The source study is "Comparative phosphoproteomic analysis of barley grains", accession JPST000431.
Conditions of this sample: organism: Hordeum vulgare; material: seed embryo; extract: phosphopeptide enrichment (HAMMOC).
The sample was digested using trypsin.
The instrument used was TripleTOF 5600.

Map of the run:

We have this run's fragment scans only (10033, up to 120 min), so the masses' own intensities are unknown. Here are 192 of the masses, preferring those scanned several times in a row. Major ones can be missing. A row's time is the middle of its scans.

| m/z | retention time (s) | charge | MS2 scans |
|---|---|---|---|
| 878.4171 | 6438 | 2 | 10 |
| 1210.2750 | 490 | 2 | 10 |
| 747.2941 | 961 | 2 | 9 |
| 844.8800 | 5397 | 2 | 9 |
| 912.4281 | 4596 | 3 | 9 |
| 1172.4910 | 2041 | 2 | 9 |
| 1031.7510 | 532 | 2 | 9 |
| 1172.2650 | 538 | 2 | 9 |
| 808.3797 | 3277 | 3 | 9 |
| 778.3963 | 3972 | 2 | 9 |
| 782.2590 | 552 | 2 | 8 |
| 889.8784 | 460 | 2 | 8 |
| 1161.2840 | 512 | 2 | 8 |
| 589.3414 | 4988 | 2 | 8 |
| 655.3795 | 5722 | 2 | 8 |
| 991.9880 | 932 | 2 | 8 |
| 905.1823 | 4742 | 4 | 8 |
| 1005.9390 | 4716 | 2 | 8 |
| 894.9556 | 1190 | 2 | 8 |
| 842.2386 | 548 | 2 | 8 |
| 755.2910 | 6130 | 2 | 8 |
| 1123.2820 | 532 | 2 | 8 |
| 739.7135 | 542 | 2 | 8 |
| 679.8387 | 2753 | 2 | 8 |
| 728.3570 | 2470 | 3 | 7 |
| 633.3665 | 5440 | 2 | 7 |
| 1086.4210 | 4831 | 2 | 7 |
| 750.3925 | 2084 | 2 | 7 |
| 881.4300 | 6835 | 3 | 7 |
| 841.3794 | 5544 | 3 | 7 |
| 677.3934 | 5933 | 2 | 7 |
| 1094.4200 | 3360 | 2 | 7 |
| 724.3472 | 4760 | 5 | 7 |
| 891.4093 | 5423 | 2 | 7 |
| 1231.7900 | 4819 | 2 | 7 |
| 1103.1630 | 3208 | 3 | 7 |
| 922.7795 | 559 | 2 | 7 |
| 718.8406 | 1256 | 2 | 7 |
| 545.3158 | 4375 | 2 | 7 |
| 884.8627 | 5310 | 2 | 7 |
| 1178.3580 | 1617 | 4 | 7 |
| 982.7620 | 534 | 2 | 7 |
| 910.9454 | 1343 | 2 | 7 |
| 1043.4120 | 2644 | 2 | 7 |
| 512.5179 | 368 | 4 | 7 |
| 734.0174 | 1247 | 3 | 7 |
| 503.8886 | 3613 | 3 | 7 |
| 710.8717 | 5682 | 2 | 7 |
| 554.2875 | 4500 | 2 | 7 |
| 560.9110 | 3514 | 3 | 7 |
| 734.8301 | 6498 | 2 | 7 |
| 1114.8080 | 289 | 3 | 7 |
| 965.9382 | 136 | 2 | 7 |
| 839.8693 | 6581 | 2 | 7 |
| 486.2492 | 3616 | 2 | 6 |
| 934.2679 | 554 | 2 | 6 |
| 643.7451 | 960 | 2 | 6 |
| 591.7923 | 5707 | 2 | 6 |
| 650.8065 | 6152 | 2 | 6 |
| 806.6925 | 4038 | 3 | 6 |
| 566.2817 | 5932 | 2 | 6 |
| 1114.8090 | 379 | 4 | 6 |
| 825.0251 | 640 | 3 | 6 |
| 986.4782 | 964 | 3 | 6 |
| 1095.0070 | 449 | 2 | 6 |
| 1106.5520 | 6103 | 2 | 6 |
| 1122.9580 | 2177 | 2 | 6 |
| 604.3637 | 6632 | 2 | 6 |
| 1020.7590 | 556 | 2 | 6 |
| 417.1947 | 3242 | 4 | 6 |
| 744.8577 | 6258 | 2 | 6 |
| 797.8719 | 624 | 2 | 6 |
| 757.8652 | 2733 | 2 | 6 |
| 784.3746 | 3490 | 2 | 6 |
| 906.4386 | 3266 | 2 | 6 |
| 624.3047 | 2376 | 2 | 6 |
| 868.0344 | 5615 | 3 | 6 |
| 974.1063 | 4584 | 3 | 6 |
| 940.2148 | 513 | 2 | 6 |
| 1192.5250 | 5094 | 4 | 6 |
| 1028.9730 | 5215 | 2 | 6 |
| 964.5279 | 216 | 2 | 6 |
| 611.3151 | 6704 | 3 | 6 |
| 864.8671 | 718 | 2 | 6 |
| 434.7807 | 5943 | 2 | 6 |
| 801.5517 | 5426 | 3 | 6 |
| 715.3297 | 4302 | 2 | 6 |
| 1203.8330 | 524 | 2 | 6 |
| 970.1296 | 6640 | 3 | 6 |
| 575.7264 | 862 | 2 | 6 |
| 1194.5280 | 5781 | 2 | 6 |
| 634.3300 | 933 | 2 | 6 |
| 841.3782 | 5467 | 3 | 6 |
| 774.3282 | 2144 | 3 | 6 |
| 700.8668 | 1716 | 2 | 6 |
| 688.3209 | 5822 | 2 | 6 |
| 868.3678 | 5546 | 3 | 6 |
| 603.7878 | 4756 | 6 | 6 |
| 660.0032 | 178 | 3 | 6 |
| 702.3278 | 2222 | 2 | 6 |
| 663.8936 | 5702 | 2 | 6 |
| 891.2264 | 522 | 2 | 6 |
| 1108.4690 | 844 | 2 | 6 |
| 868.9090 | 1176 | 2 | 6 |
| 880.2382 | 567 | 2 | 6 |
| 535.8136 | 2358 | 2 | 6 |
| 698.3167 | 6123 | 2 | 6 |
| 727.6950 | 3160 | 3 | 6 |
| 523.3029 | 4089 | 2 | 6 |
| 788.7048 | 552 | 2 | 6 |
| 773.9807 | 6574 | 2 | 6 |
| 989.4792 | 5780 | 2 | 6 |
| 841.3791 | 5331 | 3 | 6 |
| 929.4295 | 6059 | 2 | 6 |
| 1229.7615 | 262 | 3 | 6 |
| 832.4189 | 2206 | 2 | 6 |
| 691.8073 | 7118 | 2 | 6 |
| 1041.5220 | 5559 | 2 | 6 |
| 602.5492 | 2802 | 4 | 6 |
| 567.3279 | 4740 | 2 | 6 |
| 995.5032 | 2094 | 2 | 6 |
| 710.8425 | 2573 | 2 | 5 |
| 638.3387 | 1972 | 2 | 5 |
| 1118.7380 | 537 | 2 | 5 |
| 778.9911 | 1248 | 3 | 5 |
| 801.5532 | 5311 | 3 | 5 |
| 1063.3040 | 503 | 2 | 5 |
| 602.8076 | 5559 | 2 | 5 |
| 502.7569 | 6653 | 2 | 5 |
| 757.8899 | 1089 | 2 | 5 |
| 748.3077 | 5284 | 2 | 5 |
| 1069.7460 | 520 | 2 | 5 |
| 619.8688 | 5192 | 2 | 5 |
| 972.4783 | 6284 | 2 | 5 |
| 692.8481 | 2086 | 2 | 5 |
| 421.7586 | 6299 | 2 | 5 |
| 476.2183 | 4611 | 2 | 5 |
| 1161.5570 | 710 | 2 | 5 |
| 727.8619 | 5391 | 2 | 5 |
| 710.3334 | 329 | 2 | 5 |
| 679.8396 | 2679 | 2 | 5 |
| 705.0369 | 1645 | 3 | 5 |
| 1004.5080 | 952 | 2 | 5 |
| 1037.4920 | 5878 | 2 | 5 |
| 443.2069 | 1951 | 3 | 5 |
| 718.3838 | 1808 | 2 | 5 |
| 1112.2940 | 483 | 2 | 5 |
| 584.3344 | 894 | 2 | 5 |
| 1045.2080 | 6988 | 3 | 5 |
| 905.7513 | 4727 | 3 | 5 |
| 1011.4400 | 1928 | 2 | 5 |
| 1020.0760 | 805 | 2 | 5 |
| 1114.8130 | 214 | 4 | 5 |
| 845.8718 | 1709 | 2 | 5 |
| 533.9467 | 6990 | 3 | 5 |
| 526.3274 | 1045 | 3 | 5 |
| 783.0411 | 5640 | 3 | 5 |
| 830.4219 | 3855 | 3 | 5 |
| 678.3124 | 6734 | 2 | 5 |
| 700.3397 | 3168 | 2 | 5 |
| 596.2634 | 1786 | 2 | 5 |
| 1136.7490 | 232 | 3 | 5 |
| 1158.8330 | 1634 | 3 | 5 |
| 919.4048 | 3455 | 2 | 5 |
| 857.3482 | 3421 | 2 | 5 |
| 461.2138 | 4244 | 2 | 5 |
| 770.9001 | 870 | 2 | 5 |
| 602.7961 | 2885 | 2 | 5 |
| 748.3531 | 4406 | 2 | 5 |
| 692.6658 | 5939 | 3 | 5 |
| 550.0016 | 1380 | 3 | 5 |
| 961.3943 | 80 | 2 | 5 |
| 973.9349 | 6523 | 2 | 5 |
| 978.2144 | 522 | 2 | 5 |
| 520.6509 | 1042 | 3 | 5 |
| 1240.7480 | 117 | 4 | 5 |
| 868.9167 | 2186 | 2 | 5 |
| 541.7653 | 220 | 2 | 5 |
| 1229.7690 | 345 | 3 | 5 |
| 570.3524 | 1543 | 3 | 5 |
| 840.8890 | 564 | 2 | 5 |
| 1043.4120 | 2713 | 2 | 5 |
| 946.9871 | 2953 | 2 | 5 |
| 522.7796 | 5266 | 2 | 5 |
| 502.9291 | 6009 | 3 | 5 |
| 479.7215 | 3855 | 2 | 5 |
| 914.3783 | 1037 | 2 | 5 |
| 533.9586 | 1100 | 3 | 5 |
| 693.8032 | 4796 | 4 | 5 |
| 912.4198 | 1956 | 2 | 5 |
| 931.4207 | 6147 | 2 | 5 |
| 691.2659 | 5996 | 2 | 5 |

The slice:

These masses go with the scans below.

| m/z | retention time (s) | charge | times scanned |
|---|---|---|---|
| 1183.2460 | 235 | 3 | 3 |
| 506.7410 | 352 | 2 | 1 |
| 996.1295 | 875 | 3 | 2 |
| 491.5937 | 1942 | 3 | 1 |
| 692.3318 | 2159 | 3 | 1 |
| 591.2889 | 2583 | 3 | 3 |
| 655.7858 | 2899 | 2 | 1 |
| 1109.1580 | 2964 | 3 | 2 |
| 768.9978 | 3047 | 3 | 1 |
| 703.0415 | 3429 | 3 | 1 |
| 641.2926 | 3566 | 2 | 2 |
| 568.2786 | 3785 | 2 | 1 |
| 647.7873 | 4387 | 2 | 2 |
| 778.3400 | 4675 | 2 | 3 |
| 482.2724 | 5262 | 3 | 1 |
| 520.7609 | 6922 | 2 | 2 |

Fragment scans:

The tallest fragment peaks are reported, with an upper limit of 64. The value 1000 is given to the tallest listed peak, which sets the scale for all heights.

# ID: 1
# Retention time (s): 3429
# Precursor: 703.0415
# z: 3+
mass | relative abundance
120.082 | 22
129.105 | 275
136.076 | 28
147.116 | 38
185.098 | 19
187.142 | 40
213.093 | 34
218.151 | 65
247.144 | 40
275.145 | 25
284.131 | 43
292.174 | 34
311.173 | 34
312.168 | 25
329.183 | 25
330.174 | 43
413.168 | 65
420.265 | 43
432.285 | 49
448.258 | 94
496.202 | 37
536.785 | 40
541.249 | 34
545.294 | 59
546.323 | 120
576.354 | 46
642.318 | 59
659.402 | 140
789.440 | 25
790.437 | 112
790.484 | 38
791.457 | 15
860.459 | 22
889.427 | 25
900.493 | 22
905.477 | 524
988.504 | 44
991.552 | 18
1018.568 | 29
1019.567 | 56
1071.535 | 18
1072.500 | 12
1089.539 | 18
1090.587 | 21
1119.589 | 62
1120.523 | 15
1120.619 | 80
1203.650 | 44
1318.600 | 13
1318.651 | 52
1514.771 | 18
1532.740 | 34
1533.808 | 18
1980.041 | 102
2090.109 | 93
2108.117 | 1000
Peak identities: 147.116 is y1 +K | 218.151 is y2 +A | 432.285 is y4 +TI | 546.323 is y5 +N | 659.402 is y6 +L | 790.437 is y7 +M | 905.477 is y8 +D | 1018.568 is y9 +L | 1119.589 is y10 +T | 448.258 is b4 | 576.354 is b5 +K | 988.504 is b9 | 1089.539 is b10 +T | 1514.771 is y14-NH3 | 1071.535 is b10-H2O | 311.173 is int. LNT-H2O | 329.183 is int. LNT | 413.168 is int. PDAE | 136.076 is Y immonium
Rank 1: KYGVKPDAETLDMLNTIAK
ID confidence: almost certain

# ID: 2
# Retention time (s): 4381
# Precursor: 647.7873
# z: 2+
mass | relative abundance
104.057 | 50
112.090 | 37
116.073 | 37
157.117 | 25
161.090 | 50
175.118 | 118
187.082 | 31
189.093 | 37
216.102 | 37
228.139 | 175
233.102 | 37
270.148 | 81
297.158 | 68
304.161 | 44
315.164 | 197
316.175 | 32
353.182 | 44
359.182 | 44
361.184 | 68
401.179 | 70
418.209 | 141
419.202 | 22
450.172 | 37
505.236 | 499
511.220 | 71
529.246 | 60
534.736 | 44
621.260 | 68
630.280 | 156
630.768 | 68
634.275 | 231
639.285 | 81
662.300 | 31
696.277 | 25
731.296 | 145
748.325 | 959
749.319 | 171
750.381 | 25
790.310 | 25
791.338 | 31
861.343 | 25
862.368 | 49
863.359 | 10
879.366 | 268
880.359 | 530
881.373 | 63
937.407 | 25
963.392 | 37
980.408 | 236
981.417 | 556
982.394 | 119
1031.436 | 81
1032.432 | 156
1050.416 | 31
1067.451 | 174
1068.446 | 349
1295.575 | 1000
Peak identities: 175.118 is y1 +R | 304.161 is y2 +E | 361.184 is y3 +G | 418.209 is y4 +G | 505.236 is y5 +S | 634.275 is y6 +E | 748.325 is y7 +N | 879.366 is y8 +M | 980.408 is y9 +T | 1067.451 is y10 +S | 315.164 is b4 | 401.179 is y4-NH3 | 731.296 is y7-NH3 | 861.343 is y8-H2O | 963.392 is y9-NH3 | 1050.416 is y10-NH3 | 297.158 is b4-H2O | 529.246 is b6-H2O | 639.285 is prec-NH3++
Rank 1: GGLSTMNESGGER
ID confidence: almost certain

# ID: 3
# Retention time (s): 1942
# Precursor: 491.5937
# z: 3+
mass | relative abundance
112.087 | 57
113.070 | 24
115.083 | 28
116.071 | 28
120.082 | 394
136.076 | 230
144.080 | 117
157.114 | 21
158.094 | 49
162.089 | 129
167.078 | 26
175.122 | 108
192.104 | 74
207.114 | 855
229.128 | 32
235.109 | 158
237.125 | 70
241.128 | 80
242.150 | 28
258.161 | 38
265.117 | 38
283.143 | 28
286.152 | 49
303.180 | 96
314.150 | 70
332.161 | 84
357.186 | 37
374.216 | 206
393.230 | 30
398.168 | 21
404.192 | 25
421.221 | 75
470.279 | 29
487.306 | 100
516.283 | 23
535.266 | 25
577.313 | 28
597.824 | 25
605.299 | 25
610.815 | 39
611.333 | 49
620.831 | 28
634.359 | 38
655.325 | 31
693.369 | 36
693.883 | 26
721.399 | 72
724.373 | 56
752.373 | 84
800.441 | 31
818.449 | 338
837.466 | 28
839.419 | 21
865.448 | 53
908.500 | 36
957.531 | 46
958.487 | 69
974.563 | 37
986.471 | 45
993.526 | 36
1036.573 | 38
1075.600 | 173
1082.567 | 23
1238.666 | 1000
Peak identities: 175.122 is y1 +R | 303.180 is y3 +GA | 374.216 is y4 +A | 487.306 is y5 +L | 634.359 is y6 +F | 721.399 is y7 +S | 818.449 is y8 +P | 974.563 is y9 +R | 1075.600 is y10 +T | 1238.666 is y11 +Y | 693.369 is y12++ +F | 235.109 is b2 +SF | 398.168 is b3 +Y | 655.325 is b5 +TR | 752.373 is b6 +P | 839.419 is b7 +S | 986.471 is b8 +F | 158.094 is y1-NH3 | 229.128 is y2-NH3 | 286.152 is y3-NH3 | 357.186 is y4-NH3 | 470.279 is y5-NH3 | 800.441 is y8-H2O | 957.531 is y9-NH3 | 611.333 is y11-NH3++ | 605.299 is b11-H2O++ | 207.114 is a2 | 724.373 is a6 | 237.125 is int. YT-CO | 242.150 is int. LAG | 265.117 is int. YT | 314.150 is int. PSF-H2O | 332.161 is int. PSF | 421.221 is int. YTR | 516.283 is int. PSFLA | 112.087 is R-NH3 immonium | 120.082 is F immonium | 136.076 is Y immonium
Rank 1: SFYTRPSFLAGAR
ID confidence: almost certain

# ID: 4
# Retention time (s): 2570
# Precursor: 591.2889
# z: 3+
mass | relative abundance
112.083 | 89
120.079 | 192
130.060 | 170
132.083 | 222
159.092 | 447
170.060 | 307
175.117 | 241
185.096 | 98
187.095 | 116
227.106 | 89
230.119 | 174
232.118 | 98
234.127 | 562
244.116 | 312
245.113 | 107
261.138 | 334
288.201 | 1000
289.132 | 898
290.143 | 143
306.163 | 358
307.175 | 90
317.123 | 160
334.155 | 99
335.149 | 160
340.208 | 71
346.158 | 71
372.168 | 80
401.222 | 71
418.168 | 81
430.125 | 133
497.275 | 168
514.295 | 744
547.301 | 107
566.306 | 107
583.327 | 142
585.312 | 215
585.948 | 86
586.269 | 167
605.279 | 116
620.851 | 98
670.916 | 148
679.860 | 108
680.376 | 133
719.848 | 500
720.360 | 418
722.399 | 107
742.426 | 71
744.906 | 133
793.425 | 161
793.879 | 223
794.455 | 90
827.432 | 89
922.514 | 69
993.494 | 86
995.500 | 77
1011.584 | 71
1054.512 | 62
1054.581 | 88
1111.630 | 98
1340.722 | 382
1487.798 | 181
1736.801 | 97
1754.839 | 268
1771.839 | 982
Peak identities: 175.117 is y1 +R | 288.201 is y2 +I | 514.295 is y4 +PE | 719.848 is y12++ | 334.155 is b2 +WF | 497.275 is y4-NH3 | 583.327 is y5-H3PO4 | 1111.630 is y10-H3PO4 | 1340.722 is y12-H3PO4 | 1487.798 is y13-H3PO4 | 306.163 is a2 | 1771.839 is prec | 120.079 is F immonium | 159.092 is W immonium
Rank 1: WFTQTASLRS[Phospho]PEIR
ID confidence: highly likely

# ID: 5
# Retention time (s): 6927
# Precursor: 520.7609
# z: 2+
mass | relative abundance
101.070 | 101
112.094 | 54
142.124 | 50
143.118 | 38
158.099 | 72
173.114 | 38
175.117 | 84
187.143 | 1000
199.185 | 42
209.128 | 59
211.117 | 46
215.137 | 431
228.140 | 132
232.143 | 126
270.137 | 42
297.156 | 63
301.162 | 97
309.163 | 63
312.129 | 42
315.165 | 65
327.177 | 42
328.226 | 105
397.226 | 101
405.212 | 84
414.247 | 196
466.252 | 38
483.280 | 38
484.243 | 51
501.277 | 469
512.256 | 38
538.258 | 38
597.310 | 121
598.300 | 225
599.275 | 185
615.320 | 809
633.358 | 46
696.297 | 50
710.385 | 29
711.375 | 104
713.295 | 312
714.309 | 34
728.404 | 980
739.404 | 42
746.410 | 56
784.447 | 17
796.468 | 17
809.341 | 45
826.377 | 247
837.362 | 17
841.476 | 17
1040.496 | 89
Peak identities: 175.117 is y1 +R | 232.143 is y2 +G | 713.295 is y6 | 826.377 is y7 +I | 215.137 is b2 +TL | 328.226 is b3 +I | 301.162 is y3-H3PO4 | 414.247 is y4-H3PO4 | 501.277 is y5-H3PO4 | 615.320 is y6-H3PO4 | 728.404 is y7-H3PO4 | 809.341 is y7-NH3 | 841.476 is y8-H3PO4 | 187.143 is a2 | 512.256 is prec-NH3++ | 297.156 is int. INS-H2O | 315.165 is int. INS
Rank 1: TLINSIS[Phospho]GR
ID confidence: almost certain

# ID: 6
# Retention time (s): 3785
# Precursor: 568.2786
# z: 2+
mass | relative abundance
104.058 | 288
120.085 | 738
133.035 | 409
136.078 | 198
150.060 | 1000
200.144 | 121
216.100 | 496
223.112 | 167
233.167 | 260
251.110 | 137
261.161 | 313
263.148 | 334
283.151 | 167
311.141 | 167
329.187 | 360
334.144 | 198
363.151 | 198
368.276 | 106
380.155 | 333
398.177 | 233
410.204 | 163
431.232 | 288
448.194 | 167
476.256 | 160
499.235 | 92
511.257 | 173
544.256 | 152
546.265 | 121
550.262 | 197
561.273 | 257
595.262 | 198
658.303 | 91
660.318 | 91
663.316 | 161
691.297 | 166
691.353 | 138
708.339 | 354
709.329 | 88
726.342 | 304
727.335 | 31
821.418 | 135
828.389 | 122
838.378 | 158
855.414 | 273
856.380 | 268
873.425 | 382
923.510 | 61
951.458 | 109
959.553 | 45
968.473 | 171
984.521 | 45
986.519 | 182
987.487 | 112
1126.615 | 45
Peak identities: 150.060 is y1 +M | 263.148 is y2 +L | 410.204 is y3 +F | 660.318 is y5 +SY | 216.100 is b2 +TN | 329.187 is b3 +I | 476.256 is b4 +F | 726.342 is b6 +SY | 873.425 is b7 +F | 986.519 is b8 +L | 546.265 is b5-NH3 | 708.339 is b6-H2O | 709.329 is b6-NH3 | 855.414 is b7-H2O | 856.380 is b7-NH3 | 233.167 is int. IF-CO | 261.161 is int. IF | 311.141 is int. YF | 398.177 is int. FSY | 120.085 is F immonium | 136.078 is Y immonium
Rank 1: TNIFSYFLM
ID confidence: almost certain

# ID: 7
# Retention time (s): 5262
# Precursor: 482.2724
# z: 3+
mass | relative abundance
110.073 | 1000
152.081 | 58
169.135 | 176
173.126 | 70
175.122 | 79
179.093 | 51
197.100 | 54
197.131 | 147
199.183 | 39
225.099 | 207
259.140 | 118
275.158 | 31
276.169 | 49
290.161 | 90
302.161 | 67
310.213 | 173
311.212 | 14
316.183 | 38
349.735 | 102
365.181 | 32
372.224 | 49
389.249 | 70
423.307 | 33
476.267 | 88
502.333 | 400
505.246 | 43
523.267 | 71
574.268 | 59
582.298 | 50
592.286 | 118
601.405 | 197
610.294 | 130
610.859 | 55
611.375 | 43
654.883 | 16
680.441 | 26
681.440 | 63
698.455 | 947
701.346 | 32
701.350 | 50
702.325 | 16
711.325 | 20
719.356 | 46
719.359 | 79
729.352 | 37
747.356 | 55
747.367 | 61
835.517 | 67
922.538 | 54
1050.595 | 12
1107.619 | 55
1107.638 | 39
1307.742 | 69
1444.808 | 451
Peak identities: 175.122 is y1 +R | 276.169 is y2 +T | 389.249 is y3 +L | 502.333 is y4 +L | 601.405 is y5 +V | 698.455 is y6 +P | 349.735 is y6++ | 835.517 is y7 +H | 922.538 is y8 +S | 1050.595 is y9 +Q | 1107.619 is y10 +G | 610.859 is y11++ +L | 1307.742 is y12 +S | 225.099 is b2 +HS | 523.267 is b5 +LGQ | 610.294 is b6 +S | 747.356 is b7 +H | 259.140 is y2-NH3 | 372.224 is y3-NH3 | 680.441 is y6-H2O | 681.440 is y6-NH3 | 505.246 is b5-H2O | 592.286 is b6-H2O | 729.352 is b7-H2O | 365.181 is b7-H2O++ | 197.100 is a2 | 582.298 is a6 | 719.359 is a7 | 476.267 is prec-H2O+++ | 1444.808 is prec | 310.213 is int. PVL | 110.073 is H immonium
Rank 1: HSLGQSHPVLLTR
ID confidence: almost certain

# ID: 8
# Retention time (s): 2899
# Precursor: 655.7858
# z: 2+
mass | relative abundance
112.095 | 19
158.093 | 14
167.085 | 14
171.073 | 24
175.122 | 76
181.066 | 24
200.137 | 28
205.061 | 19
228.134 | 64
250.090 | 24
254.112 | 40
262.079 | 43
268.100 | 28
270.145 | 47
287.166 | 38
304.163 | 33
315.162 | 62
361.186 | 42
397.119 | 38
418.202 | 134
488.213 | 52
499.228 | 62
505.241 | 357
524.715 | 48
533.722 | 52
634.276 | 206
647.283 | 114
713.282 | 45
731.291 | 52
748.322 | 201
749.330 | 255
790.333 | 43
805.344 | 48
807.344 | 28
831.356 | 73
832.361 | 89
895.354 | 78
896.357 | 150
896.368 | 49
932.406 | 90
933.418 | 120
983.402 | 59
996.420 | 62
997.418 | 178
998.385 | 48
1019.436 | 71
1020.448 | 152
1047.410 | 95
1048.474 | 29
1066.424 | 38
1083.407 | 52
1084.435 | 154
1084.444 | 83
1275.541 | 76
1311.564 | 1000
Compared with scan 2, this peptide measures about 16.00 Da heavier. Shared peaks include scan 2's b4, y1, y2, y3, y4, y5, y6 and y7. Shifted by that mass: that scan's y8 to 895.354, y9 to 996.420.
Peak identities: 175.122 is y1 +R | 304.163 is y2 +E | 361.186 is y3 +G | 418.202 is y4 +G | 505.241 is y5 +S | 634.276 is y6 +E | 748.322 is y7 +N | 895.354 is y8 +M[Oxidation] | 996.420 is y9 +T | 228.134 is b3 +GGL | 315.162 is b4 +S | 158.093 is y1-NH3 | 488.213 is y5-NH3 | 731.291 is y7-NH3 | 831.356 is y8-CH4SO | 932.406 is y9-CH4SO | 1019.436 is y10-CH4SO | 1066.424 is y10-NH3 | 200.137 is a3 | 647.283 is prec-NH3++
Rank 1: GGLSTM[Oxidation]NESGGER
ID confidence: almost certain

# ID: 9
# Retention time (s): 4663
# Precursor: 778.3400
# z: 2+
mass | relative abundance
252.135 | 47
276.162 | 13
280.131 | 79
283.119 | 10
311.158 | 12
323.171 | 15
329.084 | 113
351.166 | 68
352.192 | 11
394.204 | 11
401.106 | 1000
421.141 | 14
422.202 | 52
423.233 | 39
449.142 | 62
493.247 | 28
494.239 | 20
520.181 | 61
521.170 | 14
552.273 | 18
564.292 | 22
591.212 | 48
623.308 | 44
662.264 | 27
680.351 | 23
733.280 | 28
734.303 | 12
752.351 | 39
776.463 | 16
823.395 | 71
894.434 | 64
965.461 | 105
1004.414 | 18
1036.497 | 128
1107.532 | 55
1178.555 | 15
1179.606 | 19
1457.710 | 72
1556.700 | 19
Peak identities: 276.162 is y2 +TR | 423.233 is y3 +F | 552.273 is y4 +E | 623.308 is y5 +A | 752.351 is y6 +E | 823.395 is y7 +A | 894.434 is y8 +A | 965.461 is y9 +A | 1036.497 is y10 +A | 1107.532 is y11 +A | 1178.555 is y12 +A | 449.142 is b4 | 520.181 is b5 +A | 591.212 is b6 +A | 662.264 is b7 +A | 733.280 is b8 +A | 1004.414 is b11 +AEA | 280.131 is b3-H3PO4 | 351.166 is b4-H3PO4 | 422.202 is b5-H3PO4 | 493.247 is b6-H3PO4
Rank 1: [Acetyl]-AS[Phospho]PAAAAAAEAEFTR
ID confidence: almost certain

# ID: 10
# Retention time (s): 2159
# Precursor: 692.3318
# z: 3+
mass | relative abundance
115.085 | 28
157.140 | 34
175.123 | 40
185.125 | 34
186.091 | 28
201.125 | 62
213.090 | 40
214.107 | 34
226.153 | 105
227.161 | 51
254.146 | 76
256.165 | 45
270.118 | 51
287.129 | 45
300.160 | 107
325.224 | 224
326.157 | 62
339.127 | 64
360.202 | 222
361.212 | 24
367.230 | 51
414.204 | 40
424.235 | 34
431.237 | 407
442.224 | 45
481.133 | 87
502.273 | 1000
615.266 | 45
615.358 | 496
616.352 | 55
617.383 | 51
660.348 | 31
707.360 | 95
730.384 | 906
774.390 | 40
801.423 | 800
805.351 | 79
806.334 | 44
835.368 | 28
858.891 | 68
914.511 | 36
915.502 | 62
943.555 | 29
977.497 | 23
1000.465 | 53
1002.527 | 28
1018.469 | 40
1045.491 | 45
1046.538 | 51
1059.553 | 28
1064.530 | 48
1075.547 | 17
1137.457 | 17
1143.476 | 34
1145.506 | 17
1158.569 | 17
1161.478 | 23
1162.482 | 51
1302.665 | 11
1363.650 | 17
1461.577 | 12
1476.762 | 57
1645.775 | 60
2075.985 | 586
Peak identities: 360.202 is y3 +GQR | 431.237 is y4 +A | 502.273 is y5 +A | 615.358 is y6 +L | 730.384 is y7 +D | 801.423 is y8 +A | 914.511 is y9 +L | 226.153 is b2 +PK | 325.224 is b3 +V | 805.351 is b7 | 1161.478 is b11 | 1143.476 is b11-H2O | 201.125 is int. SL | 256.165 is int. LAA | 481.133 is int. PS[Phospho]TD
Rank 1: PKVPS[Phospho]TDPDGSLADLAAGQR
ID confidence: more likely than not
Lower-ranked matches: PKVPST[Phospho]DPDGSLADLAAGQR (less likely)
The site of the modification is ambiguous.

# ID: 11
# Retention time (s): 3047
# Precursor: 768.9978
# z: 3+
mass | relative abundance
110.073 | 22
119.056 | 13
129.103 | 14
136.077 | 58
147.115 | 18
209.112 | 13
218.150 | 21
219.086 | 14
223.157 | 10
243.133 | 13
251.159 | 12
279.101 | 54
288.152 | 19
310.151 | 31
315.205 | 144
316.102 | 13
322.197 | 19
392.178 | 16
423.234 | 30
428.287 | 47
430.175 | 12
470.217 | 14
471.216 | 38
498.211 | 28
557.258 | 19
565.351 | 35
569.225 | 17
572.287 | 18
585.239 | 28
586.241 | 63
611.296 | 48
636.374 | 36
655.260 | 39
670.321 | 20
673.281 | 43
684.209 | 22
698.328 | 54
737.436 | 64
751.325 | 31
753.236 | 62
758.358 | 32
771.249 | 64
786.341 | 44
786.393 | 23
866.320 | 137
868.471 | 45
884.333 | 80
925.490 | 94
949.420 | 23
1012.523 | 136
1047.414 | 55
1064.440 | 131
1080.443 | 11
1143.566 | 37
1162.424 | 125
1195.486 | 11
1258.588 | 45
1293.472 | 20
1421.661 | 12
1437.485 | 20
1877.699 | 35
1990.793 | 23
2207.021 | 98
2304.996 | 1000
Peak identities: 147.115 is y1 +K | 218.150 is y2 +A | 315.205 is y3 +P | 428.287 is y4 +L | 565.351 is y5 +H | 636.374 is y6 +A | 737.436 is y7 +T | 868.471 is y8 +M | 925.490 is y9 +G | 1012.523 is y10 +S | 1143.566 is y11 +M | 572.287 is y11++ | 1258.588 is y12 +D | 1421.661 is y13 +Y | 288.152 is b2 +RM | 684.209 is b5 +NS[Phospho]D | 771.249 is b6 +S | 884.333 is b7 +I | 1047.414 is b8 +Y | 1162.424 is b9 +D | 1293.472 is b10 +M | 1877.699 is b16 | 1990.793 is b17 +L | 129.103 is y1-H2O | 471.216 is b4-H3PO4 | 586.241 is b5-H3PO4 | 673.281 is b6-H3PO4 | 753.236 is b6-H2O | 786.341 is b7-H3PO4 | 866.320 is b7-H2O | 949.420 is b8-H3PO4 | 1064.440 is b9-H3PO4 | 1195.486 is b10-H3PO4 | 2304.996 is prec | 310.151 is int. TAH | 423.234 is int. TAHL | 110.073 is H immonium | 136.077 is Y immonium
Rank 1: RMNS[Phospho]DSIYDMSGMTAHLPAK
ID confidence: almost certain

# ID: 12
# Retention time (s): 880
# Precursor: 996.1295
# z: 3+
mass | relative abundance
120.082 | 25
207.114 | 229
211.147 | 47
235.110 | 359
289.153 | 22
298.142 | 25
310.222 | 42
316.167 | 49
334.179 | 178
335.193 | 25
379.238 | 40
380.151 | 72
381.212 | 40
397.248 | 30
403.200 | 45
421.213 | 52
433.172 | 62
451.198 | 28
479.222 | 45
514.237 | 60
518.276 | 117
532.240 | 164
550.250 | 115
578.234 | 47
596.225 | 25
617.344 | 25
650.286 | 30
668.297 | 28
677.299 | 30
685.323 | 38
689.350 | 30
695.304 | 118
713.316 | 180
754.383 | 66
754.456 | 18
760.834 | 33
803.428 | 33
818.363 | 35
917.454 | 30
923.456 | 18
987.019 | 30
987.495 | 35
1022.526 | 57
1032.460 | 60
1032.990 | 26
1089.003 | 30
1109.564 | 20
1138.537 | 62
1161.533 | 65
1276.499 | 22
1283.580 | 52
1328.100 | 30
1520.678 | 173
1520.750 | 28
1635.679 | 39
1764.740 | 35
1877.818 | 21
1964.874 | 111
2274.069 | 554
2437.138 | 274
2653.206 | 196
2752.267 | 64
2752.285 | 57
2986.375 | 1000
Peak identities: 381.212 is y3 +YAK | 518.276 is y4 +H | 617.344 is y5 +V | 803.428 is y6 +W | 1161.533 is y9 +QDD | 1520.678 is y12 +PFD | 760.834 is y12++ | 1635.679 is y13 +D | 818.363 is y13++ | 1764.740 is y14 +E | 1877.818 is y15 +I | 1964.874 is y16 +S | 1032.460 is y17++ +V | 1089.003 is y18++ +I | 2274.069 is y19 +P | 2437.138 is y20 +Y | 1283.580 is y21++ +E | 2653.206 is y22 +S | 2752.285 is y23 +V | 235.110 is b2 +SF | 334.179 is b3 +V | 421.213 is b4 +S | 550.250 is b5 +E | 713.316 is b6 +Y | 923.456 is b8 +PI | 1022.526 is b9 +V | 1109.564 is b10 +S | 316.167 is b3-H2O | 403.200 is b4-H2O | 532.240 is b5-H2O | 695.304 is b6-H2O | 207.114 is a2 | 685.323 is a6 | 2986.375 is prec | 397.248 is int. PIVS | 120.082 is F immonium
Rank 1: SFVSEYPIVSIEDPFDQDDWVHYAK
ID confidence: almost certain

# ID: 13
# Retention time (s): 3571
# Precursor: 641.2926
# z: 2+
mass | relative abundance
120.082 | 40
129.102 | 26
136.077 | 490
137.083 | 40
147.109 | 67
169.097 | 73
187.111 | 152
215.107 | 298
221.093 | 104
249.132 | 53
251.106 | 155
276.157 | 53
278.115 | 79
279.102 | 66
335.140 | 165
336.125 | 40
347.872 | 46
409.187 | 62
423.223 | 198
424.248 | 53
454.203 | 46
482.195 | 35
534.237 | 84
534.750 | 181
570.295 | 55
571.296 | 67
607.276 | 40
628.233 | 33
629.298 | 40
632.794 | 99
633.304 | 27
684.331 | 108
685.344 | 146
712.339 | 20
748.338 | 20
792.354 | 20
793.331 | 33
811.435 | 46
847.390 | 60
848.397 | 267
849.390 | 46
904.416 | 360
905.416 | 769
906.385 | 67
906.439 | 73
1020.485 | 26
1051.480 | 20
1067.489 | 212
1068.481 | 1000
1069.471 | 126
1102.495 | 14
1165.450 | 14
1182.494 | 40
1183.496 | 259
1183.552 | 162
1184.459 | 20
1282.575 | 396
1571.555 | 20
Peak identities: 276.157 is y2 +EK | 423.223 is y3 +F | 570.295 is y4 +F | 684.331 is y5 +N | 847.390 is y6 +Y | 904.416 is y7 +G | 1067.489 is y8 +Y | 534.237 is y8++ | 1182.494 is y9 +D | 215.107 is b2 +VD | 129.102 is y1-H2O | 187.111 is a2 | 409.187 is int. NFF | 120.082 is F immonium | 136.077 is Y immonium
Rank 1: VDYGYNFFEK
ID confidence: almost certain

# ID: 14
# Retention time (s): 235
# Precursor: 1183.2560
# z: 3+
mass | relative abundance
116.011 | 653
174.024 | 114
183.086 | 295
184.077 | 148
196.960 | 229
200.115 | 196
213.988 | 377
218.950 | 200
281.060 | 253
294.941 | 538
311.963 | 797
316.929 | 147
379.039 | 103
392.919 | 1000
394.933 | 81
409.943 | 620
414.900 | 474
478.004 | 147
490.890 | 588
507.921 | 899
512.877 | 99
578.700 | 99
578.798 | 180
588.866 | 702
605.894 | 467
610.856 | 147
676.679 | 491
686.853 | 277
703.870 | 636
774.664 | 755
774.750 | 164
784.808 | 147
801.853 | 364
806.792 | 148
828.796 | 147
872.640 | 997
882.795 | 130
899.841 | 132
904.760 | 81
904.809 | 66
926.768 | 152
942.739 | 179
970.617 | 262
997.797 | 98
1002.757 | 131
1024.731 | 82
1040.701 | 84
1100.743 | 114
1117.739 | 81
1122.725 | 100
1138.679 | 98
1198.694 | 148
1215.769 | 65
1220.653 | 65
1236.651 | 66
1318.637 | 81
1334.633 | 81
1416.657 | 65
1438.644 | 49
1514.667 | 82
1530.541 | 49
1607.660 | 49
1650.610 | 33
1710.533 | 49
Peak identities: nothing assigned
Rank 1: none found

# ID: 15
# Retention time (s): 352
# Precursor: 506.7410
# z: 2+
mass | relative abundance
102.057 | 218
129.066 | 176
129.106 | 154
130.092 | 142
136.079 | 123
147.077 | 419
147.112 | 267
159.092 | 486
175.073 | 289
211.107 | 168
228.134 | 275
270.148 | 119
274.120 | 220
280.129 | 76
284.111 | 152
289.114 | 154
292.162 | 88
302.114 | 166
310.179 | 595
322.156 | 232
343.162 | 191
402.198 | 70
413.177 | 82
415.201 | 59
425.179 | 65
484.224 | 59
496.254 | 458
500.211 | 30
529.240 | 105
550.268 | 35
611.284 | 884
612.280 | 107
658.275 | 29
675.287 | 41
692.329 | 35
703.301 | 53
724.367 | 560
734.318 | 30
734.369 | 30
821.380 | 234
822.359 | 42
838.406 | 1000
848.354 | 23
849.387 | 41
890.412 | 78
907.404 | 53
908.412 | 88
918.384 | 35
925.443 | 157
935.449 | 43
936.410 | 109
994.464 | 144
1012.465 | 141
Peak identities: 147.112 is y1 +K | 310.179 is y2 +Y | 496.254 is y3 +W | 611.284 is y4 +D | 724.367 is y5 +L | 838.406 is y6 +N | 925.443 is y7 +S | 175.073 is b2 +SS | 289.114 is b3 +N | 402.198 is b4 +L | 703.301 is b6 +DW | 821.380 is y6-NH3 | 908.412 is y7-NH3 | 848.354 is b7-H2O | 147.077 is a2 | 228.134 is int. NL | 274.120 is int. DW-CO | 302.114 is int. DW | 343.162 is int. NLD | 529.240 is int. NLDW | 159.092 is W immonium
Rank 1: SSNLDWYK
ID confidence: almost certain

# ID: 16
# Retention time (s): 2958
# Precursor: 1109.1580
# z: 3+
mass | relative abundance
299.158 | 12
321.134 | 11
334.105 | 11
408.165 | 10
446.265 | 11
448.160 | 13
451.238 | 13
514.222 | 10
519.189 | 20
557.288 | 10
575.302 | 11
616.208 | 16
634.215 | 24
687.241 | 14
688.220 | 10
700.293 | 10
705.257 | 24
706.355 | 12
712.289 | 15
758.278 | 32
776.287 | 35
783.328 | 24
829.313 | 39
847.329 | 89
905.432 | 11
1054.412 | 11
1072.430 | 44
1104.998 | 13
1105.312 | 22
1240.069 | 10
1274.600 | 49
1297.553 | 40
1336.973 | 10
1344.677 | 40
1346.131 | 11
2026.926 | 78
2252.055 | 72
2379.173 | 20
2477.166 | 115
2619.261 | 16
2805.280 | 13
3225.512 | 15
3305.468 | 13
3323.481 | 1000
Peak identities: nothing assigned
Rank 1: unknown

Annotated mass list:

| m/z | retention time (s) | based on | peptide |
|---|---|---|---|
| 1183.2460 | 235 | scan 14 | no label |
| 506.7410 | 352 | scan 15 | SSNLDWYK |
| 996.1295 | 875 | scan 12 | SFVSEYPIVSIEDPFDQDDWVHYAK |
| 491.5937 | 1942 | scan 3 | SFYTRPSFLAGAR |
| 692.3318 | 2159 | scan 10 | PKVPS[Phospho]TDPDGSLADLAAGQR (site uncertain) |
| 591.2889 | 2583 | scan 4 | WFTQTASLRS[Phospho]PEIR |
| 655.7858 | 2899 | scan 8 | GGLSTM[Oxidation]NESGGER |
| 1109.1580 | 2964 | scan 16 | no label |
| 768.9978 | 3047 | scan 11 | RMNS[Phospho]DSIYDMSGMTAHLPAK |
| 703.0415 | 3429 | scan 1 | KYGVKPDAETLDMLNTIAK |
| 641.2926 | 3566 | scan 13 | VDYGYNFFEK |
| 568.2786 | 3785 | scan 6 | TNIFSYFLM |
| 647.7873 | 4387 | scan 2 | GGLSTMNESGGER |
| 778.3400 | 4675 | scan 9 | [Acetyl]-AS[Phospho]PAAAAAAEAEFTR |
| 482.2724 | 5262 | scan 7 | HSLGQSHPVLLTR |
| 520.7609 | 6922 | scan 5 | TLINSIS[Phospho]GR |